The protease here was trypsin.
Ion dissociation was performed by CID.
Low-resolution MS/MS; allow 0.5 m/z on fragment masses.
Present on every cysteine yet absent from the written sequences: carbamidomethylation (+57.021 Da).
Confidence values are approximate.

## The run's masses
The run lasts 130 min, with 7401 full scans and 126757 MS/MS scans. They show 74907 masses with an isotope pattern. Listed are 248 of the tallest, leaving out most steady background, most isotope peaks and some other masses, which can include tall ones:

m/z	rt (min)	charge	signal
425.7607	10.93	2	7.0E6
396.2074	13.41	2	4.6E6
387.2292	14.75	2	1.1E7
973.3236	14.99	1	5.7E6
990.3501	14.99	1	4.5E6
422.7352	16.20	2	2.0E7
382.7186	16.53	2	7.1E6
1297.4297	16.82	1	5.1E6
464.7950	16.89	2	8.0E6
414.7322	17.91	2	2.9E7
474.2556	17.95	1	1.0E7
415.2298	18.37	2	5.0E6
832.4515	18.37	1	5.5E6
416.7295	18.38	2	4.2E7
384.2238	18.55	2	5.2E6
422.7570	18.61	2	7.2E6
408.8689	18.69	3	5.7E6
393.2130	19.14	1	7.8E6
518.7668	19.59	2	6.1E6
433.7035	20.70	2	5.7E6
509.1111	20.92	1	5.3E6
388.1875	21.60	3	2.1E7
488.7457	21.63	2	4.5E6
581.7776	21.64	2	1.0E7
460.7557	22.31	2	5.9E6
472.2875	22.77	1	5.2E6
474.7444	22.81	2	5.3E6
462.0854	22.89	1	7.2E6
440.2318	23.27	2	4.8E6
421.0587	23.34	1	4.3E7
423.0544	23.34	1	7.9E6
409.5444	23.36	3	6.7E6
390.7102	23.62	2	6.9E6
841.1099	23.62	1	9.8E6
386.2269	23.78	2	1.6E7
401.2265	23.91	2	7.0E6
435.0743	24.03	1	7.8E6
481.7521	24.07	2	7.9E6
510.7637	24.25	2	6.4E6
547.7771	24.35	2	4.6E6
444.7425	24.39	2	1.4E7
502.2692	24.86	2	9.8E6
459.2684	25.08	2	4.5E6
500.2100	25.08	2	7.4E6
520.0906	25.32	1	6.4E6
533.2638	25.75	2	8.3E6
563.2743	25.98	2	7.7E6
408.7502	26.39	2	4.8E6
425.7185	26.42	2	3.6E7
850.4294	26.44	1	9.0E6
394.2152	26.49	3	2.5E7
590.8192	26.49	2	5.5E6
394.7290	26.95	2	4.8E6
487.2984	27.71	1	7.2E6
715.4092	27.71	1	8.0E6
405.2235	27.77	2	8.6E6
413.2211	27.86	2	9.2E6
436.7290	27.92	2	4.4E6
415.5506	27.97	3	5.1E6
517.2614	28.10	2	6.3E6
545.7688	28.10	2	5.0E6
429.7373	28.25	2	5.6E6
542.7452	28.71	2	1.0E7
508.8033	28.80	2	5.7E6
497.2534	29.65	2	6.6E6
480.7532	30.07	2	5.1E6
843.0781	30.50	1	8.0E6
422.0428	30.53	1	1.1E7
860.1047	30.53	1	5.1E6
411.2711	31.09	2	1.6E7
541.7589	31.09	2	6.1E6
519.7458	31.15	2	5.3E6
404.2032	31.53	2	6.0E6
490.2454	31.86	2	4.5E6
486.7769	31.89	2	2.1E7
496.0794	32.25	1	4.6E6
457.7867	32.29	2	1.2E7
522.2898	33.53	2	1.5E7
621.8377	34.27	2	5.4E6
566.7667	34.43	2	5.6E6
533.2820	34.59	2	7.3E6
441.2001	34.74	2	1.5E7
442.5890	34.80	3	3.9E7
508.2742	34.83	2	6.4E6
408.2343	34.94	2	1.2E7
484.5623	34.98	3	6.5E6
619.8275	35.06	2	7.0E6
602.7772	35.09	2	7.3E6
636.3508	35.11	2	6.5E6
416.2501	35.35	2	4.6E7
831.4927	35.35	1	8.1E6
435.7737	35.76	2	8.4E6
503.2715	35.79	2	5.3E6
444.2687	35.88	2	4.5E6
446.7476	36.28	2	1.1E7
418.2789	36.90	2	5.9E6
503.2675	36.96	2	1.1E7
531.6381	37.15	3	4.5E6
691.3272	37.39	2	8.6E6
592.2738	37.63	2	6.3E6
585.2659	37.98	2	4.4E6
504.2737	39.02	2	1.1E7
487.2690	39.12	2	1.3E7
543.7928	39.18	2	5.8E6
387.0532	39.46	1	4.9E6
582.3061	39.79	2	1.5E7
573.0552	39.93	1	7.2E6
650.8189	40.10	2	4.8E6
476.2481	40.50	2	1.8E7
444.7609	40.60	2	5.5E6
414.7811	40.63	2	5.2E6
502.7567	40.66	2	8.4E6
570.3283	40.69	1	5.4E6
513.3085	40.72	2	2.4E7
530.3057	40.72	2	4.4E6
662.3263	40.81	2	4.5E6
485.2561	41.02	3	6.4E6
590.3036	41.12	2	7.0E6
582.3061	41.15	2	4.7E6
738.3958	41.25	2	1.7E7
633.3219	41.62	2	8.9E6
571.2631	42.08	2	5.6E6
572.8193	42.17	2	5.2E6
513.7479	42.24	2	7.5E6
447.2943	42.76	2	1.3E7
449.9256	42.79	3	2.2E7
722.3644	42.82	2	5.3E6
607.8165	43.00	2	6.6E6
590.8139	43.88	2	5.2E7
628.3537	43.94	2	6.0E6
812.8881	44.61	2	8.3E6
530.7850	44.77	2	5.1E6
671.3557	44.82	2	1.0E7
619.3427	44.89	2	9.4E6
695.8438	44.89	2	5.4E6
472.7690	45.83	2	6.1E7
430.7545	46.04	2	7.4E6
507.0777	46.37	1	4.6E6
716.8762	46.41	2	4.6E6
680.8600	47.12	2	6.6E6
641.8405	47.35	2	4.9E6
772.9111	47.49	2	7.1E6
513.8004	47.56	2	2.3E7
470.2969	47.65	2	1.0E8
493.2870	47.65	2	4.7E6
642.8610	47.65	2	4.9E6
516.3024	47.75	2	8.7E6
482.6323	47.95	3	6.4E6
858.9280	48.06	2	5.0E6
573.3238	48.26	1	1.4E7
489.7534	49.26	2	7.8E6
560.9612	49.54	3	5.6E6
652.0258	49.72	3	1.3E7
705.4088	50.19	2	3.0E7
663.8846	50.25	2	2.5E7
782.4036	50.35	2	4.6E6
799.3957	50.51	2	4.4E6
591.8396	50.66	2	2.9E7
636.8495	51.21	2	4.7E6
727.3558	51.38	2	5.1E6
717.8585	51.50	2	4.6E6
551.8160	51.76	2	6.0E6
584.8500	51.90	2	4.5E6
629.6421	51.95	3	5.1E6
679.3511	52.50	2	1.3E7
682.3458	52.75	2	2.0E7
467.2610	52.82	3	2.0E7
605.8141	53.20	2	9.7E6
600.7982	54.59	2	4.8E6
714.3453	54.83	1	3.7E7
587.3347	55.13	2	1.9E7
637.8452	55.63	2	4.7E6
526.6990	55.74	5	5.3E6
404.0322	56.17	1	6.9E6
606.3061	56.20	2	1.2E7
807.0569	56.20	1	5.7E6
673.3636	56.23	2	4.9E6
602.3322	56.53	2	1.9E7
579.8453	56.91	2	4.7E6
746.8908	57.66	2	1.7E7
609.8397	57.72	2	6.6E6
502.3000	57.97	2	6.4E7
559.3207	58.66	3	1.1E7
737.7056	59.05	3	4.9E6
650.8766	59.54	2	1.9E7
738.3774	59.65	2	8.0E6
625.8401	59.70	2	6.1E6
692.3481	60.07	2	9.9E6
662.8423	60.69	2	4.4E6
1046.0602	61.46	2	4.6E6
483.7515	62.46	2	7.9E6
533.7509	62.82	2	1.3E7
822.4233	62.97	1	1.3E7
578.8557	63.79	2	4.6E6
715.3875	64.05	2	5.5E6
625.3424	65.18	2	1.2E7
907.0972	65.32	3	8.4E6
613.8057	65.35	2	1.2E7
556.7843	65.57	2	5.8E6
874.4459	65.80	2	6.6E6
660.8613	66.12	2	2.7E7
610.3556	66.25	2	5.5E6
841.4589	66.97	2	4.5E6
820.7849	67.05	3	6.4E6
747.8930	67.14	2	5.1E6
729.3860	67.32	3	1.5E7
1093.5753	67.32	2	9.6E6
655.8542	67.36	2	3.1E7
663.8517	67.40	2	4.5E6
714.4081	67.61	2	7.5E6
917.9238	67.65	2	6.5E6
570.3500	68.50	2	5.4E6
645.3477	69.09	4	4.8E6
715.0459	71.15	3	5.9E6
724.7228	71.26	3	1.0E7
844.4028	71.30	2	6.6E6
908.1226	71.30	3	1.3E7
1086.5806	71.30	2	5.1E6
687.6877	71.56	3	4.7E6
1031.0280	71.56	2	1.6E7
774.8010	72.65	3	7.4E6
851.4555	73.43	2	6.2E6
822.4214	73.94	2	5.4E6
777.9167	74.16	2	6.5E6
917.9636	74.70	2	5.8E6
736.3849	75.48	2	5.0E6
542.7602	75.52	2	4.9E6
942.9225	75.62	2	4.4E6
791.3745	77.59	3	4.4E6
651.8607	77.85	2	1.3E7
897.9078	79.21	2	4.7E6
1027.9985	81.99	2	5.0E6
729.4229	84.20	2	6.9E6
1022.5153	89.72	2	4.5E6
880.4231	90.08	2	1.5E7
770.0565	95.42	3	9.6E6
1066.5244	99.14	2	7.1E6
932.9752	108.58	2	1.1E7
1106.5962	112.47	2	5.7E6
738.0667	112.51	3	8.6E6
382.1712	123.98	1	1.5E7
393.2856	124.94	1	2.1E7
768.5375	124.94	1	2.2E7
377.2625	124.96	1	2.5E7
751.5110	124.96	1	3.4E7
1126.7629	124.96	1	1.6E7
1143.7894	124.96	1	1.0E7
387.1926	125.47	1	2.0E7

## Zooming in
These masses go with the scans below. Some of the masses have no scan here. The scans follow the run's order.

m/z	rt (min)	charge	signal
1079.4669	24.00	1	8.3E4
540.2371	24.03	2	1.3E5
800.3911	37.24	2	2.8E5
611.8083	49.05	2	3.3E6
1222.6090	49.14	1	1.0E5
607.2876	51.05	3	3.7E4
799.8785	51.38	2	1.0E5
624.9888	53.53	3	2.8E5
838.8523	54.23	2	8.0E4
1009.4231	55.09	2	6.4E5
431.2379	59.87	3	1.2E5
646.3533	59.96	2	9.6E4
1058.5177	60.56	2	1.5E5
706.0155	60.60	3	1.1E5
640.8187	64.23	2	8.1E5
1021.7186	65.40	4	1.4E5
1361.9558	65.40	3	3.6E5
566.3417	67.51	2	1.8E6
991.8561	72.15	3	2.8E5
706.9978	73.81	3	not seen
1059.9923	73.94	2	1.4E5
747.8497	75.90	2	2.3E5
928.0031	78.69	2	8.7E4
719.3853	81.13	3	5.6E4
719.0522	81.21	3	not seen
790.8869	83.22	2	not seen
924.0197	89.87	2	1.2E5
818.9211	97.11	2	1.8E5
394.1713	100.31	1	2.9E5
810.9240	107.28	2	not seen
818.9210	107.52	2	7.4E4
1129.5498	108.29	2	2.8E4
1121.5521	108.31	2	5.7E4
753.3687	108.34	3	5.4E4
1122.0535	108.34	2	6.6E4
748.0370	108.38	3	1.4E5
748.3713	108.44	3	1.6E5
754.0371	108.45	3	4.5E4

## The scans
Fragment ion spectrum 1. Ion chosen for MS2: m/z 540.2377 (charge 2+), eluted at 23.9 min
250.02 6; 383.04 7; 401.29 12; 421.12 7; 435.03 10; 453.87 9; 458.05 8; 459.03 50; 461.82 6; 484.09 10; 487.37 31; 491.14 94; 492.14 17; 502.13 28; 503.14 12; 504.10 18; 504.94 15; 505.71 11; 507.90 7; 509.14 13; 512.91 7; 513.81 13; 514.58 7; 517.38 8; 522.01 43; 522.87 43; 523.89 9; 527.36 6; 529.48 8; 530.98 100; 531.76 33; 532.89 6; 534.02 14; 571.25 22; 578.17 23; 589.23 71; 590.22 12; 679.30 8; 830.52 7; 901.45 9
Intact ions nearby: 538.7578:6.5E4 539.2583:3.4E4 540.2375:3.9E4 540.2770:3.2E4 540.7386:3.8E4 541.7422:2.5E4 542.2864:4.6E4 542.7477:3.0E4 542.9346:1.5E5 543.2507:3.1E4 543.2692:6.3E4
ID: IASETSPGSAC, high, 99%
Fragment annotation:
250.02 → y2
491.14 → y5
578.17 → y6
679.30 → y7
401.29 → b4
502.13 → b5
589.23 → b6
830.52 → b9
901.45 → b10
383.04 → b4-H2O
571.25 → b6-H2O
530.98 → precursor-H2O 2+
492.14 → y5 isotope
503.14 → b5 isotope
590.22 → b6 isotope

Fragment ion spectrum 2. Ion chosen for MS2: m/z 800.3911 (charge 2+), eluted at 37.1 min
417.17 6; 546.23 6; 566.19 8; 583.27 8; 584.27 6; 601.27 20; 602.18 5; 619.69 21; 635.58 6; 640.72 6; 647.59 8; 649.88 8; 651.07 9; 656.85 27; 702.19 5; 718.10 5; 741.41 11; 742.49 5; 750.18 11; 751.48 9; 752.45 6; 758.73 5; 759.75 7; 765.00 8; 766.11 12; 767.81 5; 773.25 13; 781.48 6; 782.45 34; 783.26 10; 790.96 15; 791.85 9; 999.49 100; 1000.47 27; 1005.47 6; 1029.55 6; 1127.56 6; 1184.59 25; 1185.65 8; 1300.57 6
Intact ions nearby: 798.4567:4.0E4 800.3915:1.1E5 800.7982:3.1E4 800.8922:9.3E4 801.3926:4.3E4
ID: TWQGQPENIEAAQK, high, 99%
Fragment annotation:
417.17 → y4
546.23 → y5
773.25 → y7
999.49 → y9
1127.56 → y10
1184.59 → y11
656.85 → y12 2+
750.18 → y13 2+
601.27 → b5
583.27 → b5-H2O
602.18 → b5 isotope
1000.47 → y9 isotope
1185.65 → y11 isotope

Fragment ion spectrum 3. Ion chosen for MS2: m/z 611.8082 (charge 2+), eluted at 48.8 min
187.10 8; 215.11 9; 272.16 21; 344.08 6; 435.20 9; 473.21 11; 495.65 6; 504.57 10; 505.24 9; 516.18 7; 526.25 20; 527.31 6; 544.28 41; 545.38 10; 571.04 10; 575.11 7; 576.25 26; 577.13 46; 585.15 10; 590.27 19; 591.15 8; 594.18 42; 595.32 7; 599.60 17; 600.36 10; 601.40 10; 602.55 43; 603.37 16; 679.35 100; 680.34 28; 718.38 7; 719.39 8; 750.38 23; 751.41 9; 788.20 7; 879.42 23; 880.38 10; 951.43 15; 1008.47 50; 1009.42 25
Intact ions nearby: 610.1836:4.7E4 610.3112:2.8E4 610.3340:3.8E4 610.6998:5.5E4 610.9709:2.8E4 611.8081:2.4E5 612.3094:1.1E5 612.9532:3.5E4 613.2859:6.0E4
ID: TLEEAPFYPR, high, 99%
Fragment annotation:
272.16 → y2
435.20 → y3
679.35 → y5
750.38 → y6
879.42 → y7
1008.47 → y8
505.24 → y8 2+
215.11 → b2
344.08 → b3
473.21 → b4
544.28 → b5
951.43 → b8
495.65 → y8-H2O 2+
526.25 → b5-H2O
187.10 → a2
516.18 → a5
602.55 → precursor-H2O 2+
527.31 → b5-H2O isotope
545.38 → b5 isotope
680.34 → y5 isotope
751.41 → y6 isotope
880.38 → y7 isotope
1009.42 → y8 isotope

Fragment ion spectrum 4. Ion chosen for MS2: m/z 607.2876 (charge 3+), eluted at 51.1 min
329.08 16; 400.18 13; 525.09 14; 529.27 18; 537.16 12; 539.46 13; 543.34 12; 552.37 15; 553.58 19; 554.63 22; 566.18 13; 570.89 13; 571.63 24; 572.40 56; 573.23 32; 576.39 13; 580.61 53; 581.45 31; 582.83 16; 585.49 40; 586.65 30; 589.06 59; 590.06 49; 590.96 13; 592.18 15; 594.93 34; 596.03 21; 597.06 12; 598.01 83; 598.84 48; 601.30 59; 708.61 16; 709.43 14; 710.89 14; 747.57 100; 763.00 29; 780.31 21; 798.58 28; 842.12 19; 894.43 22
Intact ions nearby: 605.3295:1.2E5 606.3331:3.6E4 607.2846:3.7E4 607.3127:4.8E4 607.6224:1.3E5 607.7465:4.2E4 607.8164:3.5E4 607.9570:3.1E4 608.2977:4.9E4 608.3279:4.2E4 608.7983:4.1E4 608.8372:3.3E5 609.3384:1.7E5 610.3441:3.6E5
ID: HSAPEEWGEFLHAPGR, high, 99%
Fragment annotation:
329.08 → y3
400.18 → y4
537.16 → y5
585.49 → y10 2+
763.00 → y13 2+
798.58 → y14 2+
842.12 → y15 2+
894.43 → b8
710.89 → b12 2+
601.30 → precursor-H2O 3+

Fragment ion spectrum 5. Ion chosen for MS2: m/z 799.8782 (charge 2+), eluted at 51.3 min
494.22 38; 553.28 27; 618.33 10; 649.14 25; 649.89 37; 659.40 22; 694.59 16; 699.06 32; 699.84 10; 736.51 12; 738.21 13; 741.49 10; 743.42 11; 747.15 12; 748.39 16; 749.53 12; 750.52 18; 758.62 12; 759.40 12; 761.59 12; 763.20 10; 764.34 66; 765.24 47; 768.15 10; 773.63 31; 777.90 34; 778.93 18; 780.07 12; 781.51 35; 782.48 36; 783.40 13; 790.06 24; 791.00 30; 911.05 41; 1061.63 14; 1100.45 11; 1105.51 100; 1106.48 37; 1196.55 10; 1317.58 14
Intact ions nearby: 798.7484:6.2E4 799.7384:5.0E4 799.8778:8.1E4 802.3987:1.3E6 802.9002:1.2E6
ID: IPAPDPPYTEDMPR, high, 99%
Fragment annotation:
748.39 → y6
1105.51 → y9
553.28 → y9 2+
1317.58 → y11
659.40 → y11 2+
743.42 → y13 2+
494.22 → b5
1196.55 → b11
791.00 → precursor-H2O 2+
1106.48 → y9 isotope

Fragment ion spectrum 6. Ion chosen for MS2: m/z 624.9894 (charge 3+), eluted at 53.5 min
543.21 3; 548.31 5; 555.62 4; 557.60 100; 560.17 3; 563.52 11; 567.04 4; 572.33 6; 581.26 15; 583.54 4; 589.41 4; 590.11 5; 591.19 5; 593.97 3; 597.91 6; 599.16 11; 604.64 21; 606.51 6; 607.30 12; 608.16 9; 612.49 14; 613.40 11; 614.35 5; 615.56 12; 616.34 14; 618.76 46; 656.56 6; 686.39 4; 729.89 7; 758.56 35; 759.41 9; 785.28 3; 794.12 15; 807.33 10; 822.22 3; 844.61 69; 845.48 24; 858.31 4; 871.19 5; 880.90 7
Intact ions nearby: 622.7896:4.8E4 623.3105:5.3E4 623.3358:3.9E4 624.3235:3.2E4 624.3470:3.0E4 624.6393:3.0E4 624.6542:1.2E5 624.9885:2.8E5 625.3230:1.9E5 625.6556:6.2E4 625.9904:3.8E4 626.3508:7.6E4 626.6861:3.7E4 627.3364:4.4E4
ID: LATAGFAVENIVSEHGEK at M+1, fairly high, 90%
Fragment annotation:
599.16 → y5
686.39 → y6
729.89 → y13 2+
758.56 → y14 2+
794.12 → y15 2+
844.61 → y16 2+
563.52 → y16 3+
581.26 → y5-H2O or y17-H2O 3+
618.76 → precursor-H2O 3+

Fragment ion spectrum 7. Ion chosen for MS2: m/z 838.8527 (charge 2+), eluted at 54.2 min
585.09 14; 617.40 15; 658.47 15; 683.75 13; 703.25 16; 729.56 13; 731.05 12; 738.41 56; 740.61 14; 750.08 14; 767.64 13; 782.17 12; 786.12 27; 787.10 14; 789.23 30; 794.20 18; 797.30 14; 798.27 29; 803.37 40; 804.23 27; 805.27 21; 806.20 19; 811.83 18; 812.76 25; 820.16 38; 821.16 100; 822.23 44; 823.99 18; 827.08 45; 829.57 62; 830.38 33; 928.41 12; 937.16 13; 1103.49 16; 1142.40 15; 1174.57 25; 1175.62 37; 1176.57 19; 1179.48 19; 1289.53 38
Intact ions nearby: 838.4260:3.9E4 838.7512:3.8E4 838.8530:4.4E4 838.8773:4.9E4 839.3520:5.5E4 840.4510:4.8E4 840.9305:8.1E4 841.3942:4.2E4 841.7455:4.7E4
ID: NSWGENWGESGYYK, fairly high, 90%
Fragment annotation:
617.40 → y5
803.37 → y7
1103.49 → y9
1289.53 → y11
738.41 → y12 2+
782.17 → y13 2+
829.57 → precursor-H2O 2+
804.23 → y7 isotope

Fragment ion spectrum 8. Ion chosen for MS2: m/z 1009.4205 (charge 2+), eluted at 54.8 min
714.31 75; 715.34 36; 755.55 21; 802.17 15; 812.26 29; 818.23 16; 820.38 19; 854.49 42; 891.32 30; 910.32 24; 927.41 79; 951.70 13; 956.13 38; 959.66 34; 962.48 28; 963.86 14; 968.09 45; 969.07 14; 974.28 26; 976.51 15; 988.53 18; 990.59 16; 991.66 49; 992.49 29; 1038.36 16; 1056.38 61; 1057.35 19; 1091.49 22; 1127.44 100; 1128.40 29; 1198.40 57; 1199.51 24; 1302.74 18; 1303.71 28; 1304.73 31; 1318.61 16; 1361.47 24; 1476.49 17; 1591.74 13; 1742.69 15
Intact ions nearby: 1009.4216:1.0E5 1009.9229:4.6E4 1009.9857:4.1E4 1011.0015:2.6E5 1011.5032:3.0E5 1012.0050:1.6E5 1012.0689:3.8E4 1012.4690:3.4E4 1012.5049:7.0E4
ID: VVDLDDYAAEDDEYEEK, high, 99%
Fragment annotation:
812.26 → y6
927.41 → y7
1056.38 → y8
1127.44 → y9
1198.40 → y10
1361.47 → y11
1476.49 → y12
1591.74 → y13
820.38 → b7
891.32 → b8
962.48 → b9
1091.49 → b10
1742.69 → b15
1038.36 → y8-H2O
910.32 → y7-NH3 or y15 2+
1057.35 → y8 isotope
1128.40 → y9 isotope
1199.51 → y10 isotope

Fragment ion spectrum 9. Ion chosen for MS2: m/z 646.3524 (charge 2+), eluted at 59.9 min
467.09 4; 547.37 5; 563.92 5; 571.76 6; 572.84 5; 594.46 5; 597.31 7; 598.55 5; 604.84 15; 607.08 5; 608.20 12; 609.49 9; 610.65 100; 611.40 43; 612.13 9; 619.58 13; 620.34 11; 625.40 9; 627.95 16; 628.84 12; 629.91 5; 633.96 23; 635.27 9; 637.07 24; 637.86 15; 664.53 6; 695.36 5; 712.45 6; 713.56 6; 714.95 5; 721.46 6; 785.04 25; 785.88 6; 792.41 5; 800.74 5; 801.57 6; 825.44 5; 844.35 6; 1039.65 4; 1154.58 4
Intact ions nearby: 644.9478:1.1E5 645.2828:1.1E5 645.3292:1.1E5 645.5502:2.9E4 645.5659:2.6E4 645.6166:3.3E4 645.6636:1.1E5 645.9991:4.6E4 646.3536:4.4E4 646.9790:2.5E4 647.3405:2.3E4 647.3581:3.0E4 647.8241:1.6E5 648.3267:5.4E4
ID: HDDVIDLVIPR, fairly high, 90%
Fragment annotation:
597.31 → y5
712.45 → y6
825.44 → y7
1039.65 → y9
1154.58 → y10
467.09 → b4

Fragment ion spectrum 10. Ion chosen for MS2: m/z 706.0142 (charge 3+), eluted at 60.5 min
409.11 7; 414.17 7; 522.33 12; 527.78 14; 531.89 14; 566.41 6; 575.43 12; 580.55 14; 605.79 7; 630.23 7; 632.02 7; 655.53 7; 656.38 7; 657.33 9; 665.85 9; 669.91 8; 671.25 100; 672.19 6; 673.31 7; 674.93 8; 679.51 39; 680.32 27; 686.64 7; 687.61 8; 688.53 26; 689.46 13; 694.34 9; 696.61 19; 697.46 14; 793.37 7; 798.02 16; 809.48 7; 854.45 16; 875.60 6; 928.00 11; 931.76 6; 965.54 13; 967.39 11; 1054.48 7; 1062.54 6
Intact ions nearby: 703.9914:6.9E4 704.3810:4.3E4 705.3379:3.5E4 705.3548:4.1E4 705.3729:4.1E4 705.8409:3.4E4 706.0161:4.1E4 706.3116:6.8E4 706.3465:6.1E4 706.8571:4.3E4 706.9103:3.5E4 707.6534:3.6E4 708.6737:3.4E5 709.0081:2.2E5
ID: AGDPEAGGGAALSPTDQVLFSR, fairly high, 90%
Fragment annotation:
409.11 → y3
522.33 → y4
965.54 → y8
1062.54 → y9
531.89 → y9 2+
575.43 → y10 2+
632.02 → y11 2+
967.39 → b12
1054.48 → b13
527.78 → b13 2+
798.02 → b18 2+
854.45 → b11 or b19 2+
928.00 → b20 2+ or y19-H2O 2+

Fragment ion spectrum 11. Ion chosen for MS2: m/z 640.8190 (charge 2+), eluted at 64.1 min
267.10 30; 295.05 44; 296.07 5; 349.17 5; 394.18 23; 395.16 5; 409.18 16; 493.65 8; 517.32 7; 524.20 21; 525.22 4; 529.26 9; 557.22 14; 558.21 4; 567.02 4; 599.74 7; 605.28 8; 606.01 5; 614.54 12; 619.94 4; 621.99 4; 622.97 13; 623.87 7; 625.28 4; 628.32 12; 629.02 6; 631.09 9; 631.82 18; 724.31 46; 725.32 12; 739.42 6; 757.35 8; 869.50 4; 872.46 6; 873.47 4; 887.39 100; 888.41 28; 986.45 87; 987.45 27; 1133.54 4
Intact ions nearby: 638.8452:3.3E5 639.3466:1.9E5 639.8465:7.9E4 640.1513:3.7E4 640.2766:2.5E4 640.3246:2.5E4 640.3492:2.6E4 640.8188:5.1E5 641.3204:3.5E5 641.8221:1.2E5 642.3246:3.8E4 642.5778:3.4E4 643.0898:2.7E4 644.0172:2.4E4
ID: FFVYSLDYAR, high, 99%
Fragment annotation:
409.18 → y3
524.20 → y4
724.31 → y6
887.39 → y7
986.45 → y8
493.65 → y8 2+
1133.54 → y9
295.05 → b2
394.18 → b3
557.22 → b4
757.35 → b6
872.46 → b7
869.50 → y7-H2O
739.42 → b6-H2O
267.10 → a2
529.26 → a4
631.82 → precursor-H2O 2+
395.16 → b3 isotope
525.22 → y4 isotope
558.21 → b4 isotope
725.32 → y6 isotope
873.47 → b7 isotope
888.41 → y7 isotope
987.45 → y8 isotope

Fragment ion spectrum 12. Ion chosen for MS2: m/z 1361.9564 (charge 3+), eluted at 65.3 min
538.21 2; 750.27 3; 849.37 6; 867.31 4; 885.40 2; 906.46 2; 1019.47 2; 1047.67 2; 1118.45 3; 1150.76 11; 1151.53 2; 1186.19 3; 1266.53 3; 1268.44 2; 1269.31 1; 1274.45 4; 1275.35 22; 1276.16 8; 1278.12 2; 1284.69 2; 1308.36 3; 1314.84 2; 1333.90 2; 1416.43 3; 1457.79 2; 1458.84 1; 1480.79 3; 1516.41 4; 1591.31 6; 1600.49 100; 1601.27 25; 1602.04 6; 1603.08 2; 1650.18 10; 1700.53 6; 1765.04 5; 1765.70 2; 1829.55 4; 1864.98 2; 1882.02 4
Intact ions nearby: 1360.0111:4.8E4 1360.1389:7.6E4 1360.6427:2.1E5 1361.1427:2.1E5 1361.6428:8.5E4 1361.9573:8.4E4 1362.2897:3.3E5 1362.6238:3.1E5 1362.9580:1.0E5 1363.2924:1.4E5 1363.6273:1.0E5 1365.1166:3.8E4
ID: EPEAEETVPAAEESDEAPEETEEKPEIVIETAPADFR, fairly high, 90%
Fragment annotation:
906.46 → y8
1019.47 → y9
1118.45 → y10
1457.79 → y13
1150.76 → y20 2+
1186.19 → y21 2+
1308.36 → y23 2+
1416.43 → y25 2+
1480.79 → y26 2+
1516.41 → y27 2+
1600.49 → y29 2+
1650.18 → y30 2+
1700.53 → y31 2+
1765.04 → y32 2+
1829.55 → y33 2+
885.40 → b8
1591.31 → y29-H2O 2+
538.21 → b5-H2O
867.31 → b8-H2O
1458.84 → y13 isotope

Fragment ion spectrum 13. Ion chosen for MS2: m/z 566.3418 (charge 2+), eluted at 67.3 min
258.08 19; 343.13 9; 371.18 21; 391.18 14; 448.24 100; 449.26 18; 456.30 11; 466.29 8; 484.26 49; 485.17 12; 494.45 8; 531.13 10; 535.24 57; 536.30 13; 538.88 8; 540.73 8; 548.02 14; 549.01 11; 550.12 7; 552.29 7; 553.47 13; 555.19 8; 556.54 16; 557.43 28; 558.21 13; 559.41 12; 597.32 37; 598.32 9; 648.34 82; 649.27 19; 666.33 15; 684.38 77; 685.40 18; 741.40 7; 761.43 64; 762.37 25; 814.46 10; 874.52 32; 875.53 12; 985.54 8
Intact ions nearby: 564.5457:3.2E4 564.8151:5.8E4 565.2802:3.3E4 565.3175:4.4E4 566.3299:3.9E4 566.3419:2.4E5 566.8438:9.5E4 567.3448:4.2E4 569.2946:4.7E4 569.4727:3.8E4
ID: SGLLLISGPFK, high, 99%
Fragment annotation:
391.18 → y3
448.24 → y4
535.24 → y5
648.34 → y6
761.43 → y7
874.52 → y8
494.45 → y9 2+
258.08 → b3
371.18 → b4
484.26 → b5
597.32 → b6
684.38 → b7
741.40 → b8
985.54 → b10
466.29 → b5-H2O
666.33 → b7-H2O
343.13 → a4
456.30 → a5
557.43 → precursor-H2O 2+
449.26 → y4 isotope
485.17 → b5 isotope
536.30 → y5 isotope
598.32 → b6 isotope
649.27 → y6 isotope
685.40 → b7 isotope
762.37 → y7 isotope
875.53 → y8 isotope

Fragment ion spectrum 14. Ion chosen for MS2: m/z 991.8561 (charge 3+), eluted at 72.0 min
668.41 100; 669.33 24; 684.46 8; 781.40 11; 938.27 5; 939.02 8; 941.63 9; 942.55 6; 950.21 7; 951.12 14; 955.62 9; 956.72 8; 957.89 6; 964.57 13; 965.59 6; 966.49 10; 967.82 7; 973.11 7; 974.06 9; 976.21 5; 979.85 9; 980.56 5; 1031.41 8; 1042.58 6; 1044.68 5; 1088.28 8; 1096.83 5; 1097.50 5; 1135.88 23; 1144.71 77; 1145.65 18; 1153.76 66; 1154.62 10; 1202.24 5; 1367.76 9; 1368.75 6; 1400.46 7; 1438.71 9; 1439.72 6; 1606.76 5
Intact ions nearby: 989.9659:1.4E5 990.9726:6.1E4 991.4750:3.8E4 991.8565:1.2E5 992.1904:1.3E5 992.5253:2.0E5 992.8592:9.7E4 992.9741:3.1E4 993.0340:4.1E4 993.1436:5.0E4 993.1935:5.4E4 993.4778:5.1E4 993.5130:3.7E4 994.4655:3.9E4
ID: VFSGGKPVDFTAESIAPEVSSSIPPSLVR, fairly high, 90%
Fragment annotation:
668.41 → y6
781.40 → y7
955.62 → y9
1042.58 → y10
1367.76 → y13
684.46 → y13 2+
1438.71 → y14
1606.76 → b16
966.49 → b19 2+
1153.76 → b23 2+
1202.24 → b24 2+
1400.46 → b28 2+
1088.28 → b22-H2O 2+
1144.71 → b23-H2O 2+
669.33 → y6 isotope
1368.75 → y13 isotope
1439.72 → y14 isotope

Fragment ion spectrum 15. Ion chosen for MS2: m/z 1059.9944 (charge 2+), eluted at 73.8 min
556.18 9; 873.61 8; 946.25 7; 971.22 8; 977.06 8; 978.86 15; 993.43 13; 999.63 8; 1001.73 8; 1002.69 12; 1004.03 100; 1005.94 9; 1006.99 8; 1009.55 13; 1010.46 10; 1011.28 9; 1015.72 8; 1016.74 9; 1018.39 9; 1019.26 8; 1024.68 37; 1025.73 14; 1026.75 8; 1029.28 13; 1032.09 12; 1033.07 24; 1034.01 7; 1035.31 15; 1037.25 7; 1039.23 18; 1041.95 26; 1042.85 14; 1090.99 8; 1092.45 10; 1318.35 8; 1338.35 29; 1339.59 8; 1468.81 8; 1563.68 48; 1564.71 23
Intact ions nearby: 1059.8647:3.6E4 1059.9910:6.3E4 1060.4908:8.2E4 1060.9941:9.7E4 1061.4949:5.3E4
ID: AQNIEPCTLVMDLEGTDGR, low, 60% or another sequence or form, low, 40%
Fragment annotation:
993.43 → y9
1092.45 → y10
1563.68 → y14
1024.68 → y18 2+
556.18 → b5
1015.72 → y18-H2O 2+
1009.55 → b9-H2O
1468.81 → b13-NH3
1564.71 → y14 isotope

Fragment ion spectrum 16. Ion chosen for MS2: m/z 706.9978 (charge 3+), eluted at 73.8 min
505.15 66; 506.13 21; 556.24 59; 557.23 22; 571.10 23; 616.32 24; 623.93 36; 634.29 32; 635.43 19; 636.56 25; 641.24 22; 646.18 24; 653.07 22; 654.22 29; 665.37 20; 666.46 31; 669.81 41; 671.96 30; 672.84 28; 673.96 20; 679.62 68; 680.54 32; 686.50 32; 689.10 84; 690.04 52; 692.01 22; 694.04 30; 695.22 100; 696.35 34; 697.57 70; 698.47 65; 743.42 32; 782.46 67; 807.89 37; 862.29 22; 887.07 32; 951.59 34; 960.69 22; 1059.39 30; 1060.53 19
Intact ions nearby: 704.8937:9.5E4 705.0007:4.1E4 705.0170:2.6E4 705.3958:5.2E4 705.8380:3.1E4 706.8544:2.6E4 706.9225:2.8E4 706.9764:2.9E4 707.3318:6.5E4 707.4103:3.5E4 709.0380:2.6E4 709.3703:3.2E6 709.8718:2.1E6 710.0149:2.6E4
ID: AQNIEPCTLVMDLEGTDGR, fairly high, 90%
Fragment annotation:
505.15 → y5
634.29 → y6
862.29 → y8
654.22 → y12 2+
782.46 → y14 2+
960.69 → y17 2+
556.24 → b5
743.42 → b13 2+
807.89 → b14 2+
887.07 → b16 2+
616.32 → y6-H2O
506.13 → y5 isotope
557.23 → b5 isotope

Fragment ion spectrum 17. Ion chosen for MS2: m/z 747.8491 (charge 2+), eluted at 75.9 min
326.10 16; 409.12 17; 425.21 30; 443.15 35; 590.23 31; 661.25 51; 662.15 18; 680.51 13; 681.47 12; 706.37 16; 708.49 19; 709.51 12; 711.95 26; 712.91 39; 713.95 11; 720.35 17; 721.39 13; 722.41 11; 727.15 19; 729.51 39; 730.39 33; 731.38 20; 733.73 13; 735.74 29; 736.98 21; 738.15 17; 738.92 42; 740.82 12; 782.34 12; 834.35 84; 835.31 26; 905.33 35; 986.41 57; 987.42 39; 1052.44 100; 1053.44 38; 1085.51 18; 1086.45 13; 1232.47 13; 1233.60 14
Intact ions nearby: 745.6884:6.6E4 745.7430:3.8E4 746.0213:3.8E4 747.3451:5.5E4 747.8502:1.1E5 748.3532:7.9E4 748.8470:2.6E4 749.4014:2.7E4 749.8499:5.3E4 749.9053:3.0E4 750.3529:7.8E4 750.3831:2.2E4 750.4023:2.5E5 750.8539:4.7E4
ID: (+42.01)-AETVFAPCLEGMK, medium, 65% or another sequence or form, very low, 35%
Fragment annotation:
834.35 → y7
905.33 → y8
1052.44 → y9
443.15 → b4
590.23 → b5
661.25 → b6
326.10 → b3-H2O
425.21 → b4-H2O
738.92 → precursor-H2O 2+
662.15 → b6 isotope
835.31 → y7 isotope
1053.44 → y9 isotope

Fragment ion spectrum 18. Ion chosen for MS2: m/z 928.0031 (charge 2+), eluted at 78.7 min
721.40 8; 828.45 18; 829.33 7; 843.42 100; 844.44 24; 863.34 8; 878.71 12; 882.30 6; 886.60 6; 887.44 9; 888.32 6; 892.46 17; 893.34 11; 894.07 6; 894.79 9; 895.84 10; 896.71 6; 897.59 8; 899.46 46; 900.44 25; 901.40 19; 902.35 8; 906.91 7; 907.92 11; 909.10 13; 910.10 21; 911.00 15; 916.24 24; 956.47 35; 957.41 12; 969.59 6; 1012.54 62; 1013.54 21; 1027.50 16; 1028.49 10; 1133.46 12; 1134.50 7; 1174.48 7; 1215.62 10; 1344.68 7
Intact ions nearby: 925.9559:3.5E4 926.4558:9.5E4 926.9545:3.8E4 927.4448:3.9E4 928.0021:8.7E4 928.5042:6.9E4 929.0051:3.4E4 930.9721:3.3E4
ID: AVQVLEGMAIPIELTDR, fairly high, 90%
Fragment annotation:
843.42 → y7
956.47 → y8
1027.50 → y9
1215.62 → y11
1344.68 → y12
892.46 → y16 2+
828.45 → b8
899.46 → b9
1012.54 → b10
882.30 → b9-NH3
829.33 → b8 isotope
844.44 → y7 isotope
900.44 → b9 isotope
957.41 → y8 isotope
1013.54 → b10 isotope
1028.49 → y9 isotope

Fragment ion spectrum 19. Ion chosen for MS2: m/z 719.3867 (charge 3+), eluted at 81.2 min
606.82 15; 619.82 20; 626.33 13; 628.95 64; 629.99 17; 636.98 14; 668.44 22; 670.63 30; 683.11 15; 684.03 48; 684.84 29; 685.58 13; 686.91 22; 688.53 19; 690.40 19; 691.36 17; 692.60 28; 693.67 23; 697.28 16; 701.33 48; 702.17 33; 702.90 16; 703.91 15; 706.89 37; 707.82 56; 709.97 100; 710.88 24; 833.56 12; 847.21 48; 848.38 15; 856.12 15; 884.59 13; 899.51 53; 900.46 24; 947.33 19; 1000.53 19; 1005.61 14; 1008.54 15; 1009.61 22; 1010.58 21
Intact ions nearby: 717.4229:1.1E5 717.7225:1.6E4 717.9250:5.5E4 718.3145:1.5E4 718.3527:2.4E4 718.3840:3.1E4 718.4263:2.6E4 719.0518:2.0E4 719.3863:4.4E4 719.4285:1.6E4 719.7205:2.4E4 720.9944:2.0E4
ID: FPSLPPLFQQTPNAVEELK at M+1, low, 50% or another sequence or form, low, 50%
Fragment annotation:
688.53 → y6
1000.53 → y9
856.12 → y15 2+
628.95 → y11 2+ or b11 2+
899.51 → y8 or b8

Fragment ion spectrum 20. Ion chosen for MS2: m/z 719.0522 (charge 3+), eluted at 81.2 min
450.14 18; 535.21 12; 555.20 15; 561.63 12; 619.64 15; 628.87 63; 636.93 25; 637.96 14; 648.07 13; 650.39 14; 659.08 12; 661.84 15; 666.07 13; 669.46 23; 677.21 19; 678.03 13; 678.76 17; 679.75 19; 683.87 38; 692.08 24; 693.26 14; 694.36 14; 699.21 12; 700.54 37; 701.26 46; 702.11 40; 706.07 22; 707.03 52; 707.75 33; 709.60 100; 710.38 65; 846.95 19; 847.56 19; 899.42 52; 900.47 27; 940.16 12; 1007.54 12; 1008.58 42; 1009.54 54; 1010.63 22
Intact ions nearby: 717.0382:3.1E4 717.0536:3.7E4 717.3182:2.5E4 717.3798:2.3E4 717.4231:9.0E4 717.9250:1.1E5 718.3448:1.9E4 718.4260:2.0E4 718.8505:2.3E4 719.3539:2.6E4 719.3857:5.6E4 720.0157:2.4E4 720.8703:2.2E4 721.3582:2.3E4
ID: FPSLPPLFQQTPNAVEELK, low, 60% or another sequence or form, low, 40%
Fragment annotation:
628.87 → y11 2+ or b11 2+
899.42 → y8 or b8

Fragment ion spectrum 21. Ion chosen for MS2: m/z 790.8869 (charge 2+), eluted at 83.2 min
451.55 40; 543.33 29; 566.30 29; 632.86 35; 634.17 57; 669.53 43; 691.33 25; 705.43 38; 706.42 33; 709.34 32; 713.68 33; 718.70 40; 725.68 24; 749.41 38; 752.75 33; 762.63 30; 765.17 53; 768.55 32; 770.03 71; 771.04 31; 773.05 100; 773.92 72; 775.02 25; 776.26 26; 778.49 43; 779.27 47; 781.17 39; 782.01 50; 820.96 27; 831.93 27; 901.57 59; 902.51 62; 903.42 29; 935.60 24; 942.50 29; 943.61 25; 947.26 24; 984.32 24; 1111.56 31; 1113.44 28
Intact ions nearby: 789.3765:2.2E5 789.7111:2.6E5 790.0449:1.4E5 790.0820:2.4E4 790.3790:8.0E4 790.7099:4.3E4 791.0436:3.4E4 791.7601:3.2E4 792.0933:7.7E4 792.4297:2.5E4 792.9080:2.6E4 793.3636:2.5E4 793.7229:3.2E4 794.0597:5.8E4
ID: WYQVGAFYPFFR, fairly high, 90%
Fragment annotation:
566.30 → y4
947.26 → y7
634.17 → b5
705.43 → b6
782.01 → precursor-H2O 2+

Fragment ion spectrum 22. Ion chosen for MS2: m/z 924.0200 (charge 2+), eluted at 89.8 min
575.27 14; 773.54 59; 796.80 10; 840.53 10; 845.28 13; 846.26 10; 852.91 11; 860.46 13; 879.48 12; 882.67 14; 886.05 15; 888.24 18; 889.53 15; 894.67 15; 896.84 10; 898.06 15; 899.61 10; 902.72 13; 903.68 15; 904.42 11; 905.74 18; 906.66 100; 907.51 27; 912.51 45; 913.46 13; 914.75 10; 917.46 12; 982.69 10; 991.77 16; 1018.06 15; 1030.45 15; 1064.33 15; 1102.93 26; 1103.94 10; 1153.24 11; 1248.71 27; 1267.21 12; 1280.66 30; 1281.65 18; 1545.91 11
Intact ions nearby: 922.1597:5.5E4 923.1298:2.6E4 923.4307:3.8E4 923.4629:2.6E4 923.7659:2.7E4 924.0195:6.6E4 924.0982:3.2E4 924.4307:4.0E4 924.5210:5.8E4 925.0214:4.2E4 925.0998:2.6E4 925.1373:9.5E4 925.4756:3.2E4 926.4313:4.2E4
ID: TSIPSIFAIGDVAAFPLK, fairly high, 90%
Fragment annotation:
575.27 → y5
860.46 → y8
917.46 → y9
1030.45 → y10
1248.71 → y12
1545.91 → y15
773.54 → y15 2+
912.51 → b9-H2O
913.46 → b9-H2O isotope

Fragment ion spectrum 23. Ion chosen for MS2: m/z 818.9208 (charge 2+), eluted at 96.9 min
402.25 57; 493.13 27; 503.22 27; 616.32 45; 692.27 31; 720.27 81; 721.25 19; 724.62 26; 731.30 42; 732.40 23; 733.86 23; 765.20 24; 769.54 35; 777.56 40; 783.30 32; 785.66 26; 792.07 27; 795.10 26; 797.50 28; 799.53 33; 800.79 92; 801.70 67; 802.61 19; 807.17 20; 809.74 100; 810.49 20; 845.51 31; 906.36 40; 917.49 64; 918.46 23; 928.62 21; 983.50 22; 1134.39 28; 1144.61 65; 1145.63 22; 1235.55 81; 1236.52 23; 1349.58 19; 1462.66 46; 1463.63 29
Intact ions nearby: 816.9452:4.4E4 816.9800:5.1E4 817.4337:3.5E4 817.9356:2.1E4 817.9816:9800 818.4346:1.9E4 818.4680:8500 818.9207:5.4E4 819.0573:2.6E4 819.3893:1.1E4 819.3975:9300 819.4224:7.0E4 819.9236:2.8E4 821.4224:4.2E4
ID: (+42.01)-M(+15.99)FGVGGIVSDLTGGLR, high, 99%
Fragment annotation:
402.25 → y4
503.22 → y5
616.32 → y6
731.30 → y7
917.49 → y9
1144.61 → y12
724.62 → y15 2+
493.13 → b4
720.27 → b7
906.36 → b9
1134.39 → b11
1235.55 → b12
1349.58 → b14
1462.66 → b15
692.27 → a7
809.74 → precursor-H2O 2+
721.25 → b7 isotope
732.40 → y7 isotope
918.46 → y9 isotope
1145.63 → y12 isotope
1236.52 → b12 isotope
1463.63 → b15 isotope

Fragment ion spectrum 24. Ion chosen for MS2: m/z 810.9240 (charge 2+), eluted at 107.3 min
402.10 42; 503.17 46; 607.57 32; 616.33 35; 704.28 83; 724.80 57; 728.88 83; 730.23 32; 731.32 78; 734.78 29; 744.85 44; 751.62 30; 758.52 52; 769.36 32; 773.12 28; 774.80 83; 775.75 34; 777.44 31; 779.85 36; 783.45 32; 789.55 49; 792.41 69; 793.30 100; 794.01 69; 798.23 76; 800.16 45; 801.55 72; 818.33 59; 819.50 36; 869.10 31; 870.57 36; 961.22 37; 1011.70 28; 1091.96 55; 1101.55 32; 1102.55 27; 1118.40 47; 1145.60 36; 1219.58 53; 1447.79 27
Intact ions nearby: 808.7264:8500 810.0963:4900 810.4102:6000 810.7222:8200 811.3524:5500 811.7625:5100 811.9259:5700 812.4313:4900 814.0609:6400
Relative to scan 23, the neutral mass is about 15.99 Da lighter. The peaks in common include that scan's y4, y5, y6, y7 and y15 2+. Moved by the same mass: scan 23's b7 to 704.28, b11 to 1118.40, b12 to 1219.58.
ID: (+42.01)-MFGVGGIVSDLTGGLR, fairly high, 90%
Fragment annotation:
402.10 → y4
503.17 → y5
616.33 → y6
731.32 → y7
818.33 → y8
1447.79 → y15
724.80 → y15 2+
704.28 → b7
1118.40 → b11
1219.58 → b12
801.55 → precursor-H2O 2+
819.50 → y8 isotope

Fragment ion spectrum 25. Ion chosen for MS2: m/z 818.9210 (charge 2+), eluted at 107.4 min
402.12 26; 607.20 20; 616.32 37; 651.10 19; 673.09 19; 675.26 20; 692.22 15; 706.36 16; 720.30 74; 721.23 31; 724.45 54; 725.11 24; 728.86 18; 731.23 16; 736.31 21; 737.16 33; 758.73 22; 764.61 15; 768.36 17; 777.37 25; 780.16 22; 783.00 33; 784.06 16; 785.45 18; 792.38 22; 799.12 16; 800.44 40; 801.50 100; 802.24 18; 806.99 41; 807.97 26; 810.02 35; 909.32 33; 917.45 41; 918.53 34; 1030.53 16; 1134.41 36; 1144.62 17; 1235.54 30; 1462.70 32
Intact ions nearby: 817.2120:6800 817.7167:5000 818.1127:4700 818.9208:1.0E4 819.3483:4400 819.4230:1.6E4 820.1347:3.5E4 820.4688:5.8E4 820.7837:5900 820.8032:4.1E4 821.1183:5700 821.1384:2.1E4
The same precursor as scan 23, but 10 min later. Shared peaks include that scan's b12, b15, y4, y6, y7, y9, y12 and y15 2+.
ID: (+42.01)-M(+15.99)FGVGGIVSDLTGGLR, high, 99%
Fragment annotation:
402.12 → y4
616.32 → y6
731.23 → y7
917.45 → y9
1030.53 → y10
1144.62 → y12
651.10 → y14 2+
724.45 → y15 2+
607.20 → b6
720.30 → b7
1134.41 → b11
1235.54 → b12
1462.70 → b15
692.22 → a7
810.02 → precursor-H2O 2+
721.23 → b7 isotope

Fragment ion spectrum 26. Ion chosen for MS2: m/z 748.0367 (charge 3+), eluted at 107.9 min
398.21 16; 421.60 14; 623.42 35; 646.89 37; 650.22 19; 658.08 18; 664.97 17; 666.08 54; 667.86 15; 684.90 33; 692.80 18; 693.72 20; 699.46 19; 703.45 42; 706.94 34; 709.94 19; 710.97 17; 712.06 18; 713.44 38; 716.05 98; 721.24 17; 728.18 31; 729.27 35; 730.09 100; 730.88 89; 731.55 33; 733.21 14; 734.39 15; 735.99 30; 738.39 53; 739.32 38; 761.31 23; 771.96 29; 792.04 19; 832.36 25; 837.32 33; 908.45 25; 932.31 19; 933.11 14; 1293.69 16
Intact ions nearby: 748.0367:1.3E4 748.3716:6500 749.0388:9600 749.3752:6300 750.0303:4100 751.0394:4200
ID: SMLEELESMLEIVDPQPPGK, fairly high, 90%
Fragment annotation:
398.21 → y4
623.42 → y6
738.39 → y7
837.32 → y8
832.36 → b7
646.89 → b11 2+
721.24 → y7-NH3
703.45 → b12 2+ or b6

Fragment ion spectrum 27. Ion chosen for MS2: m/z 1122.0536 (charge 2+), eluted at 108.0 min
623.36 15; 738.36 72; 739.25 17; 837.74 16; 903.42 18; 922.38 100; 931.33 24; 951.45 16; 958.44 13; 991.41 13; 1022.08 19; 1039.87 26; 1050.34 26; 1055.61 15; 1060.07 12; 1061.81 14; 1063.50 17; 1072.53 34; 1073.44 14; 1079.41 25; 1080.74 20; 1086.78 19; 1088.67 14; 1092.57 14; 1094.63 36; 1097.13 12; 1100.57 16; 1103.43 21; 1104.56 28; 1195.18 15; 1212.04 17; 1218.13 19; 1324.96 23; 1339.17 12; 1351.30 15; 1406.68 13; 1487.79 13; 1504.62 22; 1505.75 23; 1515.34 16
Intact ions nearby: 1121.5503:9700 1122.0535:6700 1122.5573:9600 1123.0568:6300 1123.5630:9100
ID: SMLEELESMLEIVDPQPPGK at M+1, low, 60% or another sequence or form, low, 40%
Fragment annotation:
623.36 → y6
738.36 → y7
1079.41 → y10
1050.34 → b9
1504.62 → b13
739.25 → y7 isotope
1505.75 → b13 isotope

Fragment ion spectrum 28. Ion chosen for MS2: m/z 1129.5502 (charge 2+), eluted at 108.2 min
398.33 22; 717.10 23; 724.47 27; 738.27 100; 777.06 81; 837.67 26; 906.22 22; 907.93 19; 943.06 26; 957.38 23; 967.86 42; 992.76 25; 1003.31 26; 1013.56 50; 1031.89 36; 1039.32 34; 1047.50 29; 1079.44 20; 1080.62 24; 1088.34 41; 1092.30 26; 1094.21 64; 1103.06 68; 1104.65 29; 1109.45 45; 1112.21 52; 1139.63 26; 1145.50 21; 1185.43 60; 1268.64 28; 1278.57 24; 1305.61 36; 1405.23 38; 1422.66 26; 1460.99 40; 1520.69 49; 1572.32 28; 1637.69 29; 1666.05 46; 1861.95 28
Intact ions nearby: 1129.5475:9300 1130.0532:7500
Relative to scan 26, the neutral mass is about 16.00 Da heavier. Shared peaks include scan 26's y4, y7 and y8.
ID: SMLEELESM(+15.99)LEIVDPQPPGK, low, 50% or SM(+15.99)LEELESMLEIVDPQPPGK, very low, 10% or another sequence or form, low, 40%
The doubt is over which residue is modified.
Fragment annotation (top candidate):
398.33 → y4
738.27 → y7
837.67 → y8
1079.44 → y10
1520.69 → b13

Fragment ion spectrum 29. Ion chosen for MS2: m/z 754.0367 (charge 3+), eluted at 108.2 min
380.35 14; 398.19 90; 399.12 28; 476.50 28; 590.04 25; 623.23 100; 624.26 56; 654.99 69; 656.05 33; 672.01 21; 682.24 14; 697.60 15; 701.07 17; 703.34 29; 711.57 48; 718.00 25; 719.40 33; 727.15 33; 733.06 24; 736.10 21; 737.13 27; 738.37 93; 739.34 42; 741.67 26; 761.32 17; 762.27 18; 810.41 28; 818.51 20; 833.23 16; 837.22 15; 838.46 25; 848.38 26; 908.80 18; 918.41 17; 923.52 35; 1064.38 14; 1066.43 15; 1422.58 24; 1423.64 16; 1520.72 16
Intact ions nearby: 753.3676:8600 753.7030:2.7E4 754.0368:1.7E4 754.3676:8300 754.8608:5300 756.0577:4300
ID: SM(+15.99)LEELESMLEIVDPQPPGK at M+2, medium, 80% or SMLEELESM(+15.99)LEIVDPQPPGK at M+2, very low, 10%
The doubt is over which residue is modified.
Fragment annotation (top candidate):
398.19 → y4
623.23 → y6
738.37 → y7
719.40 → b6
848.38 → b7
1066.43 → b9
654.99 → b11 2+
711.57 → b12 2+
1520.72 → b13
918.41 → b8-NH3
761.32 → b13 2+ or y14-H2O 2+
399.12 → y4 isotope
739.34 → y7 isotope

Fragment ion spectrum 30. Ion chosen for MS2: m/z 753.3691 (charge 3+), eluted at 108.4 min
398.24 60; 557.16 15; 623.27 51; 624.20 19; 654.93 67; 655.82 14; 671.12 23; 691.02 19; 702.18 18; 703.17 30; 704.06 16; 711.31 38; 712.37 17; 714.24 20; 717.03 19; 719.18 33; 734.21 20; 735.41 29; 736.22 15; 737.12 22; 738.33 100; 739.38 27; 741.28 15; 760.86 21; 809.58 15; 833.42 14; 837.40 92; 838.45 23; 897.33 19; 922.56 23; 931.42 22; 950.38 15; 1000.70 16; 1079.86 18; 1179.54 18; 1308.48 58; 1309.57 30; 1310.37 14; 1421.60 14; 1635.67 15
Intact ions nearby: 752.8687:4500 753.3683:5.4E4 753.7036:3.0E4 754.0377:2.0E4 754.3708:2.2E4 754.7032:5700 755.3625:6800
Compared with scan 26, this peptide measures about 16.00 Da heavier. Shared peaks include that scan's y4, y6, y7 and y8. Shifted by that mass, divided by the ion's charge: scan 26's b11 2+ to 654.93.
ID: SMLEELESM(+15.99)LEIVDPQPPGK, low, 55% or SM(+15.99)LEELESMLEIVDPQPPGK, very low, 35%
The doubt is over which residue is modified.
Fragment annotation (top candidate):
398.24 → y4
623.27 → y6
738.33 → y7
837.40 → y8
950.38 → y9
714.24 → y13 2+
703.17 → b6
1179.54 → b10
1308.48 → b11
654.93 → b11 2+
1421.60 → b12
711.31 → b12 2+
760.86 → b13 2+
1635.67 → b14
931.42 → b16 2+
809.58 → b14-H2O 2+
624.20 → y6 isotope
704.06 → b6 isotope
739.38 → y7 isotope
838.45 → y8 isotope
1309.57 → b11 isotope

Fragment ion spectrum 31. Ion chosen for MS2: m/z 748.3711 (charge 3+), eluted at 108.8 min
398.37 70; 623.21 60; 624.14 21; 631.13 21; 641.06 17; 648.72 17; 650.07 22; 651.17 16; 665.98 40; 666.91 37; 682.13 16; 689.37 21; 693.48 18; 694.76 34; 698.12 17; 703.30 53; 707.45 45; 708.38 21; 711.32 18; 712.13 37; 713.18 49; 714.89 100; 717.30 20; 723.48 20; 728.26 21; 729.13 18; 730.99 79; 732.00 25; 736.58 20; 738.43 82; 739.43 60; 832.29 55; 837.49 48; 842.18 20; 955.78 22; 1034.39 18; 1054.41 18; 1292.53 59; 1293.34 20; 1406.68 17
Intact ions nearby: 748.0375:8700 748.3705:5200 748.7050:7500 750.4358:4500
ID: SMLEELESMLEIVDPQPPGK at M+1, fairly high, 90%
Fragment annotation:
398.37 → y4
623.21 → y6
738.43 → y7
837.49 → y8
955.78 → y17 2+
832.29 → b7
1292.53 → b11
703.30 → b6 or b12 2+
624.14 → y6 isotope
1293.34 → b11 isotope

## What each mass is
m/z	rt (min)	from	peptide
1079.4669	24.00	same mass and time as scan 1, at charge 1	IASETSPGSAC
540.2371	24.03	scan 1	IASETSPGSAC
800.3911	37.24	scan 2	TWQGQPENIEAAQK
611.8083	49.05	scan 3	TLEEAPFYPR
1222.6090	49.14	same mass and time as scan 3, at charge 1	TLEEAPFYPR
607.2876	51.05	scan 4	HSAPEEWGEFLHAPGR
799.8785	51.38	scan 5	IPAPDPPYTEDMPR
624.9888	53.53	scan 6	LATAGFAVENIVSEHGEK at M+1
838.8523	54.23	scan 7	NSWGENWGESGYYK
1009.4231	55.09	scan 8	VVDLDDYAAEDDEYEEK
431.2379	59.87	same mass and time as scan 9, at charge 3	HDDVIDLVIPR
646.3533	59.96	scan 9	HDDVIDLVIPR
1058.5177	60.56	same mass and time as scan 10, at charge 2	AGDPEAGGGAALSPTDQVLFSR
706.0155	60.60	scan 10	AGDPEAGGGAALSPTDQVLFSR
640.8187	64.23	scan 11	FFVYSLDYAR
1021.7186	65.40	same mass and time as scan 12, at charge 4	EPEAEETVPAAEESDEAPEETEEKPEIVIETAPADFR
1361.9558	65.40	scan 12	EPEAEETVPAAEESDEAPEETEEKPEIVIETAPADFR
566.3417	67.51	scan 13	SGLLLISGPFK
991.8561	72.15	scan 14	VFSGGKPVDFTAESIAPEVSSSIPPSLVR
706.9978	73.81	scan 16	AQNIEPCTLVMDLEGTDGR
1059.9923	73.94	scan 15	AQNIEPCTLVMDLEGTDGR (uncertain)
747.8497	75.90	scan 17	(+42.01)-AETVFAPCLEGMK (uncertain)
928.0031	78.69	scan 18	AVQVLEGMAIPIELTDR
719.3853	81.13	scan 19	FPSLPPLFQQTPNAVEELK at M+1 (only a guess)
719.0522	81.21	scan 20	FPSLPPLFQQTPNAVEELK (uncertain)
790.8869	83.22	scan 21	WYQVGAFYPFFR
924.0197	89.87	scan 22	TSIPSIFAIGDVAAFPLK
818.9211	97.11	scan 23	(+42.01)-M(+15.99)FGVGGIVSDLTGGLR
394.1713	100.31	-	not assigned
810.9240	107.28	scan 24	(+42.01)-MFGVGGIVSDLTGGLR
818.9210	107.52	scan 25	(+42.01)-M(+15.99)FGVGGIVSDLTGGLR
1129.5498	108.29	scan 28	SMLEELESM(+15.99)LEIVDPQPPGK (uncertain)
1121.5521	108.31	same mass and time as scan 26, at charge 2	SMLEELESMLEIVDPQPPGK
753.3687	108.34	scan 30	SMLEELESM(+15.99)LEIVDPQPPGK (site uncertain)
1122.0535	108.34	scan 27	SMLEELESMLEIVDPQPPGK at M+1 (uncertain)
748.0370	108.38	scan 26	SMLEELESMLEIVDPQPPGK
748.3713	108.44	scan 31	SMLEELESMLEIVDPQPPGK at M+1
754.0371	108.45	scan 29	SM(+15.99)LEELESMLEIVDPQPPGK at M+2 (site uncertain)